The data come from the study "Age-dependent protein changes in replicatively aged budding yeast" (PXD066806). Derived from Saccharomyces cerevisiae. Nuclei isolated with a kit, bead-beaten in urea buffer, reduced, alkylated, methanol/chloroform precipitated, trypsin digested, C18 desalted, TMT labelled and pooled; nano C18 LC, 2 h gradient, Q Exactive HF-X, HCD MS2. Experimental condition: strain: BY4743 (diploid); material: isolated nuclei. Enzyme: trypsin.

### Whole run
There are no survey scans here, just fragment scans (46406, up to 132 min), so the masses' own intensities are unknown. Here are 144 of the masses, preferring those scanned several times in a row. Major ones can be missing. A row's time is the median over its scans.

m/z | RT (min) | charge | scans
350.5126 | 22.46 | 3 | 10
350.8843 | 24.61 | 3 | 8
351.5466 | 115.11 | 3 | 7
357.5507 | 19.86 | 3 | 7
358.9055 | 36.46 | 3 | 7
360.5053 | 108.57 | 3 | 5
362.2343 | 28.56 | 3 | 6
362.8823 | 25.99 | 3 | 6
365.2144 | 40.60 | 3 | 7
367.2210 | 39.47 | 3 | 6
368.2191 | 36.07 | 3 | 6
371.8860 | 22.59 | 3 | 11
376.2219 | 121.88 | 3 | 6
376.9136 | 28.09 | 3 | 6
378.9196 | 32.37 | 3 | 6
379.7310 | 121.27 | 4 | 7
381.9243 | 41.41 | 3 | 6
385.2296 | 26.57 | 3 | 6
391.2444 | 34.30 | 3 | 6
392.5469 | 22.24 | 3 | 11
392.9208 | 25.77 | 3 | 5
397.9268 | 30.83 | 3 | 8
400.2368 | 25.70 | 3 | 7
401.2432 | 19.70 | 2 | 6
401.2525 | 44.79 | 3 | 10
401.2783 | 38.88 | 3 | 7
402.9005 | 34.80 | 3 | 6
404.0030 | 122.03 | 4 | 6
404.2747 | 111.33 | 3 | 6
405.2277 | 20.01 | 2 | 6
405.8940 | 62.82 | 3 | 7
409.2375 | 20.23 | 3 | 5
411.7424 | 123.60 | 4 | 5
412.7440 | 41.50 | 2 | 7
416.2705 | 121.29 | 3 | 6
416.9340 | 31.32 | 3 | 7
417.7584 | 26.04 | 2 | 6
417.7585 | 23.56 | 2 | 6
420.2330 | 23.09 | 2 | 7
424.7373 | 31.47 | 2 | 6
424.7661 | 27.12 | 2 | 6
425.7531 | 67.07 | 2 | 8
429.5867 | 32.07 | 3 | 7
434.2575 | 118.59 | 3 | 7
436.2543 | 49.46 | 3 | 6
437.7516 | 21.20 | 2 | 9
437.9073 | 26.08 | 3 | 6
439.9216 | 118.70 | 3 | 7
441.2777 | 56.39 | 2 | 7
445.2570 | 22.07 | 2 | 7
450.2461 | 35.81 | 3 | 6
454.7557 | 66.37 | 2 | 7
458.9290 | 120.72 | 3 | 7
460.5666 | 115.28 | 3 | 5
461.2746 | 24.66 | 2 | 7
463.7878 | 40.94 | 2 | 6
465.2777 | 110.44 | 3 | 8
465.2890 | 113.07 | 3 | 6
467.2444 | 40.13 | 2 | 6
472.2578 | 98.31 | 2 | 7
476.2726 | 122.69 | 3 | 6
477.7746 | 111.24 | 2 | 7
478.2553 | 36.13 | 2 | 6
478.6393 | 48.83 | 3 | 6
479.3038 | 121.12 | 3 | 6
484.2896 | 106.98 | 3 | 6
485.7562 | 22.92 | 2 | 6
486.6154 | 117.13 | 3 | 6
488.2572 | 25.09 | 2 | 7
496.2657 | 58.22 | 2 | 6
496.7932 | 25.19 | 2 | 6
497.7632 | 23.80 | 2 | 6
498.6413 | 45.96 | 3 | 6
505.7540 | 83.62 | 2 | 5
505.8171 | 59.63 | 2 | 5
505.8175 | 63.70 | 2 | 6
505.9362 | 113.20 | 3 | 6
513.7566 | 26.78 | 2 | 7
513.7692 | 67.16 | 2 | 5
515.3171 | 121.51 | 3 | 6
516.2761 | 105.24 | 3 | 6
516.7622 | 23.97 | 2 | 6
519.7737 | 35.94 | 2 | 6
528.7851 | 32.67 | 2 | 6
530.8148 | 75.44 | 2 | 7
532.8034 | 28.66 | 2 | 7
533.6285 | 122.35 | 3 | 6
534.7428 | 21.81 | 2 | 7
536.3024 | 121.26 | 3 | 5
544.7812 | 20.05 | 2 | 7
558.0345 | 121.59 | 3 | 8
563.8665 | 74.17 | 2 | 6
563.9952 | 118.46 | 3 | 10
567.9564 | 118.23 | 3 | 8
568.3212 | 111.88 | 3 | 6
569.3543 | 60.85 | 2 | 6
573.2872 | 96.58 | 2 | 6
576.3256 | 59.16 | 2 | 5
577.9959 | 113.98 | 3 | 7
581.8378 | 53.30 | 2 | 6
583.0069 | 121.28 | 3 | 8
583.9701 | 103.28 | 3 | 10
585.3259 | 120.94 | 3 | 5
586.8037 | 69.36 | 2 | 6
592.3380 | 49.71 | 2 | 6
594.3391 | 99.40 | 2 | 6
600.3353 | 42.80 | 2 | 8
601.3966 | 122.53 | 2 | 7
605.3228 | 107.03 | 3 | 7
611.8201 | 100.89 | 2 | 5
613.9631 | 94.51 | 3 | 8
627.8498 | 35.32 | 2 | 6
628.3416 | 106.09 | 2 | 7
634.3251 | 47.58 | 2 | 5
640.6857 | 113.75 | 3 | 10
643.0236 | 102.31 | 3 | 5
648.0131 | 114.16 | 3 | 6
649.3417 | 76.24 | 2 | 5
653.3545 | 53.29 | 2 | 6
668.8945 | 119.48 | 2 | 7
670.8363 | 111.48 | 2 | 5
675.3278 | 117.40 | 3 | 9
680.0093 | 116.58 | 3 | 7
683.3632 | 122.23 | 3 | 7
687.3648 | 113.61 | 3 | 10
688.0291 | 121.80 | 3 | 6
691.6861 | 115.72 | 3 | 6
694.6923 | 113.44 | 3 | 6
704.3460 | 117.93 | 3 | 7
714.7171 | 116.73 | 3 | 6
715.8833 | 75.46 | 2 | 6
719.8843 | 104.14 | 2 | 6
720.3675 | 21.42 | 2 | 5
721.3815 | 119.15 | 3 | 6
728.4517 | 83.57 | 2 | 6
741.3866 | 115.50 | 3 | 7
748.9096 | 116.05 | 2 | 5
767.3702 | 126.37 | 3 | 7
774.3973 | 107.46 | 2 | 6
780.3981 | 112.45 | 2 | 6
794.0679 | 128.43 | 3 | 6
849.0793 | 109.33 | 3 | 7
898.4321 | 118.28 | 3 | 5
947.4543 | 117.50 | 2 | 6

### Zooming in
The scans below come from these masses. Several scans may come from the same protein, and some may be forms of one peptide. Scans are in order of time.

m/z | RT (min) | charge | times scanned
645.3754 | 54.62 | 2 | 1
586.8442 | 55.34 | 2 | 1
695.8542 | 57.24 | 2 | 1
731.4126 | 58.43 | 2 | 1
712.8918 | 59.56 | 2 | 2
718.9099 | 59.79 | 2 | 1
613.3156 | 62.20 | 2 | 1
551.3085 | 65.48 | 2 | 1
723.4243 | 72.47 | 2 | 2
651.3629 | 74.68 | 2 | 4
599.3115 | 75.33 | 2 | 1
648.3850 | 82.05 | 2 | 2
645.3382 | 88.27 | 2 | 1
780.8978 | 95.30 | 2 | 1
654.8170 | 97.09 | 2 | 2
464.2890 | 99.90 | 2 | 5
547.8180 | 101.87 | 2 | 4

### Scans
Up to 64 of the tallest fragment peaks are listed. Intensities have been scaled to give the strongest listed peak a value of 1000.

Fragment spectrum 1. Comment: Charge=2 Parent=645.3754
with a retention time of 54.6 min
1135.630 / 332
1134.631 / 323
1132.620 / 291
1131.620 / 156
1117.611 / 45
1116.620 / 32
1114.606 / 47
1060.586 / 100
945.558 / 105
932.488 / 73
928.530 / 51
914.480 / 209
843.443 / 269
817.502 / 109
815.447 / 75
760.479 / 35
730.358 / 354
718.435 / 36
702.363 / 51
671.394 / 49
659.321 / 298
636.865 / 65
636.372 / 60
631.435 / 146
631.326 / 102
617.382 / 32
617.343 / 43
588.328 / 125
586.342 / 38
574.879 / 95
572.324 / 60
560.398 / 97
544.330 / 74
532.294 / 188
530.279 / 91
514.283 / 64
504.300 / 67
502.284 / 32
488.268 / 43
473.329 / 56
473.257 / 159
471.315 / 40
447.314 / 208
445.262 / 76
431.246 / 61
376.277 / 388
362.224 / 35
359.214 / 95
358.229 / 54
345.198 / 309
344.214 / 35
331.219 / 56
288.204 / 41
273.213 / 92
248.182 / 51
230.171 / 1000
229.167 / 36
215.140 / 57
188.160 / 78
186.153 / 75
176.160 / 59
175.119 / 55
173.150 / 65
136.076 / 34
Top candidate: [+229.1629]-DQGEALAK[+229.1629] 99%
Peak assignments: 230.171 [cleaved tag] | 345.198 [b1] | 376.277 [y1] | 445.262 [a2] | 447.314 [y2] | 473.257 [b2] | 502.284 [a3] | 530.279 [b3] | 560.398 [y3] | 631.326 [a4] | 631.435 [y4] | 636.372 [parent-H2O^2+] | 636.865 [parent-NH3^2+] | 659.321 [b4] | 702.363 [a5] | 730.358 [b5] | 760.479 [y5] | 815.447 [a6] | 817.502 [y6] | 843.443 [b6] | 914.480 [b7] | 928.530 [y7-NH3] | 945.558 [y7]

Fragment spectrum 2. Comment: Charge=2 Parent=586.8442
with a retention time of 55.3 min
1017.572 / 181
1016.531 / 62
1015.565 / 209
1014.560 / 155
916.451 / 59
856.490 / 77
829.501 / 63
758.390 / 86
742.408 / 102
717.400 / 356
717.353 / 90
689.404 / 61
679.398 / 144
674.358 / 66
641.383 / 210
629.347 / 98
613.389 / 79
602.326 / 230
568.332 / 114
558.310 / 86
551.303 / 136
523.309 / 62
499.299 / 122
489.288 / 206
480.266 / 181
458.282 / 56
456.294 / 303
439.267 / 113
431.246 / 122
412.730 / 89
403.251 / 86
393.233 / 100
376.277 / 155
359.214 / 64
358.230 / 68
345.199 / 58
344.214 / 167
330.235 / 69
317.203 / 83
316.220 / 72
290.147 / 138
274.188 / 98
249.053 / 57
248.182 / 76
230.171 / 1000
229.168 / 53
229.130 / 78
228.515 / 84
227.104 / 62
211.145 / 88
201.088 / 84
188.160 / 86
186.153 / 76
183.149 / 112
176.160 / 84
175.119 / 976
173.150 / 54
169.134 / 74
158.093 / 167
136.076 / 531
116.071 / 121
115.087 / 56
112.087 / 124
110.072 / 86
Top candidate: [+229.1629]-STAVEPLAR 95%
Peak assignments: 112.087 [immonium R-NH3] | 158.093 [y1-NH3] | 175.119 [y1] | 229.130 [y2-NH3] | 230.171 [cleaved tag] | 317.203 [b1] | 439.267 [y4-NH3] | 456.294 [y4] | 489.288 [b3] | 689.404 [a5] | 717.400 [b5] | 856.490 [y8]

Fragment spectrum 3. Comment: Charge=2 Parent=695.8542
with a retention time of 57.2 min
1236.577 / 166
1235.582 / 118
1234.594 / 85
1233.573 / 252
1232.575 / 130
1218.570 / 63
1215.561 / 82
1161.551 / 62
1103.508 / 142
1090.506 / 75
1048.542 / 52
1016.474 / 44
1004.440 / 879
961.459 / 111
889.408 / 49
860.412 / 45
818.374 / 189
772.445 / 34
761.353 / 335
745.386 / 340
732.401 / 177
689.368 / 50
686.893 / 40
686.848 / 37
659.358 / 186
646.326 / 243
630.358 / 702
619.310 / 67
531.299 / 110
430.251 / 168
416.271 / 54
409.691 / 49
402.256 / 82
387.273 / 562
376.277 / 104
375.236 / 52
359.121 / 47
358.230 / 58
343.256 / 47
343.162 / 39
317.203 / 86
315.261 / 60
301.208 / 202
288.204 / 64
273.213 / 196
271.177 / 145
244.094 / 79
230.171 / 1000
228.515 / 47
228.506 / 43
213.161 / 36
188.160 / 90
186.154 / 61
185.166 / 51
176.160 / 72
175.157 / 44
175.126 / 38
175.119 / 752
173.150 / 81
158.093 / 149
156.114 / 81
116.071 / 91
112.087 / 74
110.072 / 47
Top candidate: [+229.1629]-AETDDGADVIR 99%
Peak assignments: 112.087 [immonium R-NH3] | 158.093 [y1-NH3] | 175.119 [y1] | 185.166 [int. VI-CO] | 213.161 [int. VI] | 230.171 [cleaved tag] | 244.094 [int. DGA] | 271.177 [y2-NH3] | 273.213 [a1] | 288.204 [y2] | 301.208 [b1] | 343.162 [int. GADV] | 359.121 [int. DDGA] | 387.273 [y3] | 402.256 [a2] | 430.251 [b2] | 531.299 [b3] | 630.358 [y6] | 646.326 [b4] | 686.848 [parent-H2O^2+] | 745.386 [y7] | 761.353 [b5] | 818.374 [b6] | 860.412 [y8] | 889.408 [b7] | 961.459 [y9] | 1004.440 [b8] | 1090.506 [y10] | 1103.508 [b9]

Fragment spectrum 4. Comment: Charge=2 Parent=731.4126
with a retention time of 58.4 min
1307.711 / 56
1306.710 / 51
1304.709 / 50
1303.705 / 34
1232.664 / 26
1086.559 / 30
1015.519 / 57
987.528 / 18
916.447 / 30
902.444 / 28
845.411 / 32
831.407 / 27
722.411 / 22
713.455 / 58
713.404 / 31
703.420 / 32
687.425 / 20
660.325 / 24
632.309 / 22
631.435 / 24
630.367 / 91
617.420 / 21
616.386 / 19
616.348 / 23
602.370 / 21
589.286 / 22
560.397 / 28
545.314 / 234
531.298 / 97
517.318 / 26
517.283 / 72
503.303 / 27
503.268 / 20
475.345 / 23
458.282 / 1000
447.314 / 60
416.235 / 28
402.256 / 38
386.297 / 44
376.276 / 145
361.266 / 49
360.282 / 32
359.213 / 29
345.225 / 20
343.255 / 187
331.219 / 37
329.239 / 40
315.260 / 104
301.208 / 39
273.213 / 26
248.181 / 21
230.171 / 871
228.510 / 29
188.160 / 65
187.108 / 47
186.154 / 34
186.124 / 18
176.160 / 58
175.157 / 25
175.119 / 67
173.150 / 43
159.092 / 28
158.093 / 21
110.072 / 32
Relative to scan 1, this peptide measures about 172.07 Da heavier. The peaks in common include scan 1's y1, y2, y3 and y4. Moved by the same mass: scan 1's b1 to 517.283 (b3 here), b4 to 831.407 (b6 here), b5 to 902.444 (b7 here), b6 to 1015.519 (b8 here), b7 to 1086.559 (b9 here).
Top candidate: [+229.1629]-TADQGEALAK[+229.1629] 85%
Peak assignments: 230.171 [cleaved tag] | 331.219 [b1] | 376.276 [y1] | 402.256 [b2] | 447.314 [y2] | 517.283 [b3] | 560.397 [y3] | 631.435 [y4] | 722.411 [parent-H2O^2+] | 831.407 [b6] | 902.444 [b7] | 987.528 [a8] | 1015.519 [b8] | 1086.559 [b9]

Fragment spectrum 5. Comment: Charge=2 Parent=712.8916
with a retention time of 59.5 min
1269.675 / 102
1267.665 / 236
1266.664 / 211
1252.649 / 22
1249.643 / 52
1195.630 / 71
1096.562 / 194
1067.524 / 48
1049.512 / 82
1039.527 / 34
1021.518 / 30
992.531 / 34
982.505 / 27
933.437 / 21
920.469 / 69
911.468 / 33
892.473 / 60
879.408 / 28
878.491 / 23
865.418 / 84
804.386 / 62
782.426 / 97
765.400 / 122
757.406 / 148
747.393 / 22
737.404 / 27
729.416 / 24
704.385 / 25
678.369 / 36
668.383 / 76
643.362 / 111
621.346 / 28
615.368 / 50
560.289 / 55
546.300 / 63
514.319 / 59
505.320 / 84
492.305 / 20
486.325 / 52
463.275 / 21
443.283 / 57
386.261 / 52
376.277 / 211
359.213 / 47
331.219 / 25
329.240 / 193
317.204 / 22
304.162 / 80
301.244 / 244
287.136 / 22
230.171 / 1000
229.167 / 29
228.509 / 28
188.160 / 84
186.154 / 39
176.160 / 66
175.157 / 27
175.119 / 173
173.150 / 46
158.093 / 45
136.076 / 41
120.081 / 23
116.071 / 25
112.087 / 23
Top candidate: [+229.1629]-VGGAENYEK[+229.1629] 99%
Peak assignments: 136.076 [immonium Y] | 230.171 [cleaved tag] | 301.244 [a1] | 329.240 [b1] | 376.277 [y1] | 386.261 [b2] | 443.283 [b3] | 486.325 [a4] | 505.320 [y2] | 514.319 [b4] | 615.368 [a5] | 643.362 [b5] | 668.383 [y3] | 704.385 [parent-NH3^2+] | 729.416 [a6] | 757.406 [b6] | 765.400 [y4-NH3] | 782.426 [y4] | 892.473 [a7] | 911.468 [y5] | 920.469 [b7] | 982.505 [y6] | 1021.518 [y7-H2O] | 1039.527 [y7] | 1049.512 [b8]

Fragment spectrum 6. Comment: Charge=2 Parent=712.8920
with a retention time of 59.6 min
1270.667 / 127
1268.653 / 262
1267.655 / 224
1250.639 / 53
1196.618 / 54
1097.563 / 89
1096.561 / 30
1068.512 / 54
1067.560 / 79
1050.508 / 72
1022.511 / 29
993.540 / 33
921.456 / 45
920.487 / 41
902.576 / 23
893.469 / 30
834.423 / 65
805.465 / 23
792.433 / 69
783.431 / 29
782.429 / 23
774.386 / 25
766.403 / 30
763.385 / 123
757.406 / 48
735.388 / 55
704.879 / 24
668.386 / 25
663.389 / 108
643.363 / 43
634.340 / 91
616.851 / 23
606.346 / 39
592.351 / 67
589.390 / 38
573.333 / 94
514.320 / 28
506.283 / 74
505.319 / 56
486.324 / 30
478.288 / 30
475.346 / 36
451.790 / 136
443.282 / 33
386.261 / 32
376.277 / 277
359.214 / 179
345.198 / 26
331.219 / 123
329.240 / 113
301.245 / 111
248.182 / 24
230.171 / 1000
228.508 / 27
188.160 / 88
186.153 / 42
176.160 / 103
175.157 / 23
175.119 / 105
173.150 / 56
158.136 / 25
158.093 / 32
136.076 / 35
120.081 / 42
Same precursor as scan 5 and at about the same time. Recurring here: scan 5's b3, b4, b5, b6, y1, y2, y3 and y4.
Top candidate: [+229.1629]-VGGAENYEK[+229.1629] 99%
Peak assignments: 136.076 [immonium Y] | 230.171 [cleaved tag] | 301.245 [a1] | 329.240 [b1] | 376.277 [y1] | 386.261 [b2] | 443.282 [b3] | 486.324 [a4] | 505.319 [y2] | 514.320 [b4] | 643.363 [b5] | 668.386 [y3] | 757.406 [b6] | 782.429 [y4] | 1022.511 [y7-NH3]
Probable co-eluting peptide: [+229.1629]-EFQEASEK[+229.1629] (2+), giving 506.283 [b2] | 592.351 [y3] | 634.340 [b3] | 663.389 [y4] | 763.385 [b4] | 792.433 [y5] | 834.423 [b5] | 920.487 [y6] | 921.456 [b6] | 1067.560 [y7]

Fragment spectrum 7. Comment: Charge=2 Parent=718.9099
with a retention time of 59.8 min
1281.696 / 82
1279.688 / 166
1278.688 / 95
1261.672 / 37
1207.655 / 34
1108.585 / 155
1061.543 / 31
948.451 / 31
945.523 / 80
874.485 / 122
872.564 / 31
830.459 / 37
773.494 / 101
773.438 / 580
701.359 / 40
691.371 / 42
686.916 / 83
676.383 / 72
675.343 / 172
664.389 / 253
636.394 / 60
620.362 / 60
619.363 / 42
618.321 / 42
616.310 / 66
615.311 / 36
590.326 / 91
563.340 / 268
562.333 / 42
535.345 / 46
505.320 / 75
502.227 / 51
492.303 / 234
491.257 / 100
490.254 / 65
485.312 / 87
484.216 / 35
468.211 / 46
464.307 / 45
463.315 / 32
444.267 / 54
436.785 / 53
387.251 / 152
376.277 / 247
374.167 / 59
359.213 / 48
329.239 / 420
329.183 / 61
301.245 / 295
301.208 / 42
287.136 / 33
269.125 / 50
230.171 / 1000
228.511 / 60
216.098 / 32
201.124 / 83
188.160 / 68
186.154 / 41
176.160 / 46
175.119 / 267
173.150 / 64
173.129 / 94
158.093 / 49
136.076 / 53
Top candidate: [+229.1629]-VYATPGNEK[+229.1629] 99%
Peak assignments: 136.076 [immonium Y] | 230.171 [cleaved tag] | 269.125 [int. PGN] | 301.245 [a1] | 329.239 [b1] | 376.277 [y1] | 464.307 [a2] | 492.303 [b2] | 505.320 [y2] | 535.345 [a3] | 563.340 [b3] | 619.363 [y3] | 636.394 [a4] | 664.389 [b4] | 676.383 [y4] | 773.438 [y5] | 874.485 [y6] | 945.523 [y7] | 1061.543 [b8] | 1108.585 [y8]

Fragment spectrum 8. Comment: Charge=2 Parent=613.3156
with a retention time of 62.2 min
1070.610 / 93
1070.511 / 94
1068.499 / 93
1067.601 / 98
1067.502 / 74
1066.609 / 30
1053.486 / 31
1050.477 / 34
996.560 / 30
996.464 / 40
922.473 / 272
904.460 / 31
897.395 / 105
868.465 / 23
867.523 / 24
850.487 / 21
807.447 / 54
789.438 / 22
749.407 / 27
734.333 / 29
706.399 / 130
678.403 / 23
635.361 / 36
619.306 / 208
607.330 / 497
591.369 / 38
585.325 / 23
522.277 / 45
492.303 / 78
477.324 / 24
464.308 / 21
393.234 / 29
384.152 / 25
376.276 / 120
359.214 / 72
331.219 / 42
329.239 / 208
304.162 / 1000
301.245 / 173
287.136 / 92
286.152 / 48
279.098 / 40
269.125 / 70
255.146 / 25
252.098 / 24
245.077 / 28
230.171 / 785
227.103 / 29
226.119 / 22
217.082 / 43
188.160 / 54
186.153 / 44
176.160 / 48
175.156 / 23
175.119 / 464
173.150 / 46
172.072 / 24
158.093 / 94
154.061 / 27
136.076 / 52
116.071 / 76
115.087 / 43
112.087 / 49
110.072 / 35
Top candidate: [+229.1629]-VYDVTDER 99%
Peak assignments: 112.087 [immonium R-NH3] | 136.076 [immonium Y] | 158.093 [y1-NH3] | 175.119 [y1] | 217.082 [int. TD] | 230.171 [cleaved tag] | 245.077 [int. DE] | 279.098 [int. YD] | 286.152 [y2-H2O] | 287.136 [y2-NH3] | 301.245 [a1] | 304.162 [y2] | 329.239 [b1] | 464.308 [a2] | 492.303 [b2] | 607.330 [b3] | 619.306 [y5] | 678.403 [a4] | 706.399 [b4] | 734.333 [y6] | 789.438 [b5-H2O] | 807.447 [b5] | 897.395 [y7] | 904.460 [b6-H2O] | 922.473 [b6]

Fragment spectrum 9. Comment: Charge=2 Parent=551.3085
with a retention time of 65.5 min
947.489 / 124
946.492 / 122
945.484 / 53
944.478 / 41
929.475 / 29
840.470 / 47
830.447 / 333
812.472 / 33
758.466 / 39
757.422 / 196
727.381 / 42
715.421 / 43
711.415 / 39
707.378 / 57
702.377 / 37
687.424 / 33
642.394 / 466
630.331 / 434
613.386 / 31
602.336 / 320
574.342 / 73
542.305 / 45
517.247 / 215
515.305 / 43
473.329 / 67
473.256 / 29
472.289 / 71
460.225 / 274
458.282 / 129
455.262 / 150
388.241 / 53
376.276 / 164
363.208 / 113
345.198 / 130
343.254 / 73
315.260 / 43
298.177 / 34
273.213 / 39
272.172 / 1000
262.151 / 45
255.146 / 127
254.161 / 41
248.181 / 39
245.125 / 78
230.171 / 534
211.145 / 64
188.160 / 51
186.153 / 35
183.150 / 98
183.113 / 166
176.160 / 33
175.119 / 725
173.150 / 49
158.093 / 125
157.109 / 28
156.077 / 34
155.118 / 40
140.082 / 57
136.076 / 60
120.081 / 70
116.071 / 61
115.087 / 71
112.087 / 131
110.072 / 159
Top candidate: [+229.1629]-LDGSIDPR 90%
Peak assignments: 112.087 [immonium R-NH3] | 157.109 [y1-H2O] | 158.093 [y1-NH3] | 175.119 [y1] | 230.171 [cleaved tag] | 254.161 [y2-H2O] | 255.146 [y2-NH3] | 272.172 [y2] | 315.260 [a1] | 343.254 [b1] | 458.282 [b2] | 515.305 [b3] | 542.305 [parent-H2O^2+] | 574.342 [a4] | 602.336 [b4] | 687.424 [a5] | 715.421 [b5] | 830.447 [b6]

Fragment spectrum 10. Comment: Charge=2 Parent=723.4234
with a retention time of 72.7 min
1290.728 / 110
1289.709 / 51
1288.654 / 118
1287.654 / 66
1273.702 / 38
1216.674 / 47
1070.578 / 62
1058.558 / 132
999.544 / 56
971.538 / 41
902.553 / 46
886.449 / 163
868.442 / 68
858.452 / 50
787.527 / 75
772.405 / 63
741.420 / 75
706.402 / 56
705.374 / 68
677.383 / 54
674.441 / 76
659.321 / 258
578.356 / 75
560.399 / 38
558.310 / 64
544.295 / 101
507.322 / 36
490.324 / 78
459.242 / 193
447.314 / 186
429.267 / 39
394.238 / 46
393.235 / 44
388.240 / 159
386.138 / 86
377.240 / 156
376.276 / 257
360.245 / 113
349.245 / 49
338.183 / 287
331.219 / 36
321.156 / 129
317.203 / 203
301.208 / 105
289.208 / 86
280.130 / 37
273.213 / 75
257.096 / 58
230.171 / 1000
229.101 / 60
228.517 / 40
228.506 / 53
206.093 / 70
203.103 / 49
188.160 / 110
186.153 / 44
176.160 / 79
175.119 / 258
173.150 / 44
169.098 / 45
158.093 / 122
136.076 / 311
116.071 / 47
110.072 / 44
Top candidate: [+229.1629]-AQDDINLAK[+229.1629] 99%
Peak assignments: 230.171 [cleaved tag] | 273.213 [a1] | 301.208 [b1] | 376.276 [y1] | 429.267 [b2] | 447.314 [y2] | 544.295 [b3] | 560.399 [y3] | 659.321 [b4] | 674.441 [y4] | 772.405 [b5] | 787.527 [y5] | 858.452 [a6] | 868.442 [b6-H2O] | 886.449 [b6] | 902.553 [y6] | 1070.578 [b8]

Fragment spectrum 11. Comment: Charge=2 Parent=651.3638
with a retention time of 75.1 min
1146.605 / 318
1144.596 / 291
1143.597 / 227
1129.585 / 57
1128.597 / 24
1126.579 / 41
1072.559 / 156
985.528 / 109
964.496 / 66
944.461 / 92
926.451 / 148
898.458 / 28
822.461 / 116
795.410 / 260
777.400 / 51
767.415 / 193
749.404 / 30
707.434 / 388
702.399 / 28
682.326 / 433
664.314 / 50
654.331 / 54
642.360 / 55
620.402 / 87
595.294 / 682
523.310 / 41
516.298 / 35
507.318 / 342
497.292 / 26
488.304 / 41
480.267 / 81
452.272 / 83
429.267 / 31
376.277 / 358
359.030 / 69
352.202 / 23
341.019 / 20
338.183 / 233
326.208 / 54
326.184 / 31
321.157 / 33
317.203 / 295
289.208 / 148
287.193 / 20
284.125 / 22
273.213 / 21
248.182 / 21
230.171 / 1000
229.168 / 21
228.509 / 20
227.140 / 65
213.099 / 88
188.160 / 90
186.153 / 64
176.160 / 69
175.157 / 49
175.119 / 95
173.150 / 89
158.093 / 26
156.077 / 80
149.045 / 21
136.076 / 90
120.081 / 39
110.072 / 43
Top candidate: [+229.1629]-SYDSIMK[+229.1629] 98%
Peak assignments: 136.076 [immonium Y] | 230.171 [cleaved tag] | 289.208 [a1] | 317.203 [b1] | 376.277 [y1] | 452.272 [a2] | 480.267 [b2] | 507.318 [y2] | 595.294 [b3] | 620.402 [y3] | 642.360 [parent-H2O^2+] | 654.331 [a4] | 664.314 [b4-H2O] | 682.326 [b4] | 707.434 [y4] | 767.415 [a5] | 777.400 [b5-H2O] | 795.410 [b5] | 822.461 [y5] | 898.458 [a6] | 926.451 [b6] | 985.528 [y6]

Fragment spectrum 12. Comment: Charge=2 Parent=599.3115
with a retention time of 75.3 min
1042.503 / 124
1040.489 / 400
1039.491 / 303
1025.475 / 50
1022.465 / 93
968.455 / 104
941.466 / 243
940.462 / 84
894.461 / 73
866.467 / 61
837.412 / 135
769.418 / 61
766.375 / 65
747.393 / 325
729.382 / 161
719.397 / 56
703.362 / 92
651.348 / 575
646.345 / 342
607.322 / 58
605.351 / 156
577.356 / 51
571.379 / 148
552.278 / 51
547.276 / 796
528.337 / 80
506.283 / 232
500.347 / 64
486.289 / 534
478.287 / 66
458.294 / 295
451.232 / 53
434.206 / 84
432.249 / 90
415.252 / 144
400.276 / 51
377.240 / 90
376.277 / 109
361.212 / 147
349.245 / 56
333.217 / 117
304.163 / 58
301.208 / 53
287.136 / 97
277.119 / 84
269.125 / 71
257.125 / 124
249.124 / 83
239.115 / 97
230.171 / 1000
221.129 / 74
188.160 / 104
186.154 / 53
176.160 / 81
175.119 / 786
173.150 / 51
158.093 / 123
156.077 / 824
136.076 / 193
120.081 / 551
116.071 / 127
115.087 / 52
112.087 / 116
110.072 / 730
Top candidate: [+229.1629]-MADVTFER 99%
Peak assignments: 112.087 [immonium R-NH3] | 120.081 [immonium F] | 158.093 [y1-NH3] | 175.119 [y1] | 230.171 [cleaved tag] | 287.136 [y2-NH3] | 304.163 [y2] | 333.217 [a1] | 361.212 [b1] | 432.249 [b2] | 434.206 [y3-NH3] | 451.232 [y3] | 547.276 [b3] | 552.278 [y4] | 646.345 [b4] | 651.348 [y5] | 719.397 [a5] | 729.382 [b5-H2O] | 747.393 [b5] | 766.375 [y6] | 837.412 [y7] | 866.467 [a6] | 894.461 [b6]

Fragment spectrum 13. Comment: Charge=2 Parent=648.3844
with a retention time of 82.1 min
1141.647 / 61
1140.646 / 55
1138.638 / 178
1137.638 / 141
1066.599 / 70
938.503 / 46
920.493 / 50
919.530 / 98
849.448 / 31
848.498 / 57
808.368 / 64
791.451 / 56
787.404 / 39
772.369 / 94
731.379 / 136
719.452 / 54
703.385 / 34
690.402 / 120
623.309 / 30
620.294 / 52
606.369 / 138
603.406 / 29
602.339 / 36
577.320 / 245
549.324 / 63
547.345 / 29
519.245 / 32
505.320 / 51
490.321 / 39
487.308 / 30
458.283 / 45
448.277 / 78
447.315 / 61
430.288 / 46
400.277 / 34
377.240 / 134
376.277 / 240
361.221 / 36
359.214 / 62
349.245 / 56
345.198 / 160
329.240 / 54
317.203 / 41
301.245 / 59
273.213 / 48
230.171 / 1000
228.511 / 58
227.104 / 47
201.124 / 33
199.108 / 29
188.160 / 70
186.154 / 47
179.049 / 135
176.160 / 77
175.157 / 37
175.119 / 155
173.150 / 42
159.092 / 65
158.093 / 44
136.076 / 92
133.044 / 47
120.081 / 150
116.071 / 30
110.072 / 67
Top candidate: [+229.1629]-FAEITEK[+229.1629] 99%
Peak assignments: 120.081 [immonium F] | 230.171 [cleaved tag] | 349.245 [a1] | 376.277 [y1] | 377.240 [b1] | 448.277 [b2] | 487.308 [y2-H2O] | 505.320 [y2] | 549.324 [a3] | 577.320 [b3] | 606.369 [y3] | 690.402 [b4] | 719.452 [y4] | 791.451 [b5] | 848.498 [y5] | 919.530 [y6] | 920.493 [b6]

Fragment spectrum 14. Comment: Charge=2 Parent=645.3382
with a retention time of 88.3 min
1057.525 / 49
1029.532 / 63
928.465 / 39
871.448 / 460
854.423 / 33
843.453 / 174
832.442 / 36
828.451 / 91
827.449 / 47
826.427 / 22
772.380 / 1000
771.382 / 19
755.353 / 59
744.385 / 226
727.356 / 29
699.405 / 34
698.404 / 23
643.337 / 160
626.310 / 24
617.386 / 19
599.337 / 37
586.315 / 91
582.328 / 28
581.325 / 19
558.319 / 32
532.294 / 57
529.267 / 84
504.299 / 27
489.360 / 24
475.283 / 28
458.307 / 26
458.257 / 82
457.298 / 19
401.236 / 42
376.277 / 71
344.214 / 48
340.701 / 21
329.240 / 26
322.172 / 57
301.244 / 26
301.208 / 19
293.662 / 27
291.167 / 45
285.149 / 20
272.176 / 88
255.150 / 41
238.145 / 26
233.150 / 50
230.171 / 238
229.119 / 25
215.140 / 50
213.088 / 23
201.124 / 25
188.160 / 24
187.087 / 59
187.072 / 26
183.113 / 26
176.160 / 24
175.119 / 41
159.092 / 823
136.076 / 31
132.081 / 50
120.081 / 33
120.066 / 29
Top candidate: no reliable match

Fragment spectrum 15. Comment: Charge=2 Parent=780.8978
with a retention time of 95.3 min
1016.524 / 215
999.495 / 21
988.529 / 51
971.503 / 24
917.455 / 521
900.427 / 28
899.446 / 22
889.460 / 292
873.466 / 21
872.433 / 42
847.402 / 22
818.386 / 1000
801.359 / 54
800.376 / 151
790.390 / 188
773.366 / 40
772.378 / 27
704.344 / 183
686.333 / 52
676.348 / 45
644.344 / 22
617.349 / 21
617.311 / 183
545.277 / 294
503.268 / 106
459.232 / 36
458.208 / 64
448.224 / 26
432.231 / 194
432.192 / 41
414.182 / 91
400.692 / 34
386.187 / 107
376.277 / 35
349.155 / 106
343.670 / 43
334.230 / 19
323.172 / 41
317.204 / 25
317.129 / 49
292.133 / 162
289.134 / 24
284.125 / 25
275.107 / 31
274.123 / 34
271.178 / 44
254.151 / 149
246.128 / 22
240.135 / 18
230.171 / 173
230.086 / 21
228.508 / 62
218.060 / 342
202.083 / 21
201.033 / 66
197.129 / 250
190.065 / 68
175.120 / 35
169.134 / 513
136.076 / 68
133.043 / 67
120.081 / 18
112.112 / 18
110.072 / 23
Top candidate: [+229.1629]-SDANSNVVPVGC[+57.0215]L 99%
Peak assignments: 133.043 [immonium C(cam)] | 169.134 [int. VP-CO] | 190.065 [int. GC[+57.0215]-CO] | 197.129 [int. VP] | 202.083 [int. NS] | 218.060 [int. GC[+57.0215]] | 230.171 [cleaved tag] | 254.151 [int. PVG] | 274.123 [y2-H2O] | 292.133 [y2] | 317.129 [int. VGC[+57.0215]] | 317.204 [b1] | 349.155 [y3] | 414.182 [int. PVGC[+57.0215]] | 432.231 [b2] | 448.224 [y4] | 503.268 [b3] | 545.277 [y5] | 617.311 [b4] | 644.344 [y6] | 676.348 [a5] | 686.333 [b5-H2O] | 704.344 [b5] | 790.390 [a6] | 800.376 [b6-H2O] | 801.359 [b6-NH3] | 818.386 [b6] | 889.460 [a7] | 899.446 [b7-H2O] | 900.427 [b7-NH3] | 917.455 [b7] | 988.529 [a8] | 999.495 [b8-NH3] | 1016.524 [b8]

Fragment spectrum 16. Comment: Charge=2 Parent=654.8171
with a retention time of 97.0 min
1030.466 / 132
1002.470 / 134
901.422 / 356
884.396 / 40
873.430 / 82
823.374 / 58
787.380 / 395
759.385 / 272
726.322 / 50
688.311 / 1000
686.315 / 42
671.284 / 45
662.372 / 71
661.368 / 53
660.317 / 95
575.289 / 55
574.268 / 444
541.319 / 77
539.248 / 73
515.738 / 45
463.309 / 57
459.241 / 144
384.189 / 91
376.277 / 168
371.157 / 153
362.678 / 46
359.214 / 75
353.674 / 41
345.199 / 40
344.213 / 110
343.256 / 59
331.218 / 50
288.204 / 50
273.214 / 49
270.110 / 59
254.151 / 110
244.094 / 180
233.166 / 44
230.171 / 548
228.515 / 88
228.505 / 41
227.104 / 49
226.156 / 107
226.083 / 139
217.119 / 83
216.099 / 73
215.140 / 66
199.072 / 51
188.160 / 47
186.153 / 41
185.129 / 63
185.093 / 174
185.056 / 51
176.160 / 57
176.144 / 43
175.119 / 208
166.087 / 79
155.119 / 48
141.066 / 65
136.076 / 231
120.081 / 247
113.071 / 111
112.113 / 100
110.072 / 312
Top candidate: [+229.1629]-NDDNVNEIF 99%
Peak assignments: 120.081 [immonium F] | 166.087 [y1] | 230.171 [cleaved tag] | 344.213 [b1] | 459.241 [b2] | 574.268 [b3] | 660.317 [a4] | 671.284 [b4-NH3] | 688.311 [b4] | 759.385 [a5] | 787.380 [b5] | 873.430 [a6] | 884.396 [b6-NH3] | 901.422 [b6] | 1002.470 [a7] | 1030.466 [b7]

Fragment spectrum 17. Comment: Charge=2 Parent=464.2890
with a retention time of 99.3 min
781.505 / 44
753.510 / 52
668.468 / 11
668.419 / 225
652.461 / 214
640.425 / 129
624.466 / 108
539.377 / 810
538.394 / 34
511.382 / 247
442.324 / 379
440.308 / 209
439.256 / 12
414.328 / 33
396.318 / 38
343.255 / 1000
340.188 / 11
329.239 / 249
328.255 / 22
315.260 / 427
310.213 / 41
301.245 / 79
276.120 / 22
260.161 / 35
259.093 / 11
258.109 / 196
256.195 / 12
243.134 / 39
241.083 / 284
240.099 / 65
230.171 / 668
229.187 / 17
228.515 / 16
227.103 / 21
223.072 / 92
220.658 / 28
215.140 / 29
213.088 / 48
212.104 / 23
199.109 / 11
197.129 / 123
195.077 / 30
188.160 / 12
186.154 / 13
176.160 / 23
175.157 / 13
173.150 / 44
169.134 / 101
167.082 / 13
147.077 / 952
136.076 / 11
Top candidate: [+229.1629]-LVPLEAG 90%
Peak assignments: 147.077 [y2] | 169.134 [int. VP-CO] | 197.129 [int. VP] | 215.140 [int. LE-CO] | 230.171 [cleaved tag] | 243.134 [int. LE] | 258.109 [y3-H2O] | 276.120 [y3] | 310.213 [int. VPL] | 315.260 [a1] | 340.188 [int. PLE] | 343.255 [b1] | 414.328 [a2] | 439.256 [int. VPLE] | 442.324 [b2] | 511.382 [a3] | 539.377 [b3] | 624.466 [a4] | 652.461 [b4] | 753.510 [a5] | 781.505 [b5]

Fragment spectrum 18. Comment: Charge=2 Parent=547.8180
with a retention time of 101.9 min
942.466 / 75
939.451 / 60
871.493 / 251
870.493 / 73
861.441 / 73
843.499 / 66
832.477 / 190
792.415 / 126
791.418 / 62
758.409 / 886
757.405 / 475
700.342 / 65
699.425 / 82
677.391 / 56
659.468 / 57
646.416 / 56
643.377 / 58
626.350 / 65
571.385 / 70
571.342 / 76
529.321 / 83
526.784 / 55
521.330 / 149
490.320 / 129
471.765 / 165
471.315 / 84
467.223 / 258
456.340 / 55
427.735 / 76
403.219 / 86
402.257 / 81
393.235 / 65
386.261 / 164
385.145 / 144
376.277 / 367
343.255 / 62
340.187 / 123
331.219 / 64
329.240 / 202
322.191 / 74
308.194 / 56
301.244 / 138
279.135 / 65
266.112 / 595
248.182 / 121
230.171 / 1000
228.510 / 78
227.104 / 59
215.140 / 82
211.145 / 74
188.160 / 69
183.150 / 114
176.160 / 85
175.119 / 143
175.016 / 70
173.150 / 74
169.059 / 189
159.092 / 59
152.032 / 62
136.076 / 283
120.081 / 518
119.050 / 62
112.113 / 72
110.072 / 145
Top candidate: unidentified

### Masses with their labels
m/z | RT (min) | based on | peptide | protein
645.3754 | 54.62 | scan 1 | [+229.1629]-DQGEALAK[+229.1629] | SEC4
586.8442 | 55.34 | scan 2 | [+229.1629]-STAVEPLAR | MPM1
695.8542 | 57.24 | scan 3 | [+229.1629]-AETDDGADVIR | SEC23
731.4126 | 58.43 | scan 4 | [+229.1629]-TADQGEALAK[+229.1629] | SEC4
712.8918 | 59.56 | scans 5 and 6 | [+229.1629]-VGGAENYEK[+229.1629] | APE2
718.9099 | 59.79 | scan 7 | [+229.1629]-VYATPGNEK[+229.1629] | APE2
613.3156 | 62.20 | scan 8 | [+229.1629]-VYDVTDER | SEC4
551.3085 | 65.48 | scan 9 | [+229.1629]-LDGSIDPR | MOT1
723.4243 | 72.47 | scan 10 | [+229.1629]-AQDDINLAK[+229.1629] | MOT1
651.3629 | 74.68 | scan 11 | [+229.1629]-SYDSIMK[+229.1629] | SEC4
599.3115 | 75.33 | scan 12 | [+229.1629]-MADVTFER | VAC8
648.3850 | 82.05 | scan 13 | [+229.1629]-FAEITEK[+229.1629] | VAC8
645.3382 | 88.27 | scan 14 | no label | -
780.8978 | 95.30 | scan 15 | [+229.1629]-SDANSNVVPVGC[+57.0215]L | SEC23
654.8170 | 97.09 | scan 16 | [+229.1629]-NDDNVNEIF | SEC4
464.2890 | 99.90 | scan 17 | [+229.1629]-LVPLEAG | MOT1
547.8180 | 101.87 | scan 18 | no label | -

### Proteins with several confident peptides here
- Scans 1, 4, 8, 11 and 16: 5 peptides of Ras-related protein SEC4 (SEC4, P07560). These scans cover residues 16-22, 99-106, 143-152 and 165-173 of its 215 residues.
- Scans 3 and 15: 2 peptides of Protein transport protein SEC23 (SEC23, P15303). These scans cover residues 24-36 and 540-550 of its 768 residues.
- Scans 5, 6 and 7: 2 peptides of Aminopeptidase 2, mitochondrial (APE2, P32454). These scans cover residues 312-320 and 791-799 of its 952 residues.
- Scans 9, 10 and 17: 3 peptides of TATA-binding protein-associated factor MOT1 (MOT1, P32333). These scans cover residues 1018-1026, 1222-1228 and 1679-1686 of its 1867 residues.
- Scans 12 and 13: 2 peptides of Vacuolar protein 8 (VAC8, P39968). These scans cover residues 71-77 and 516-523 of its 578 residues.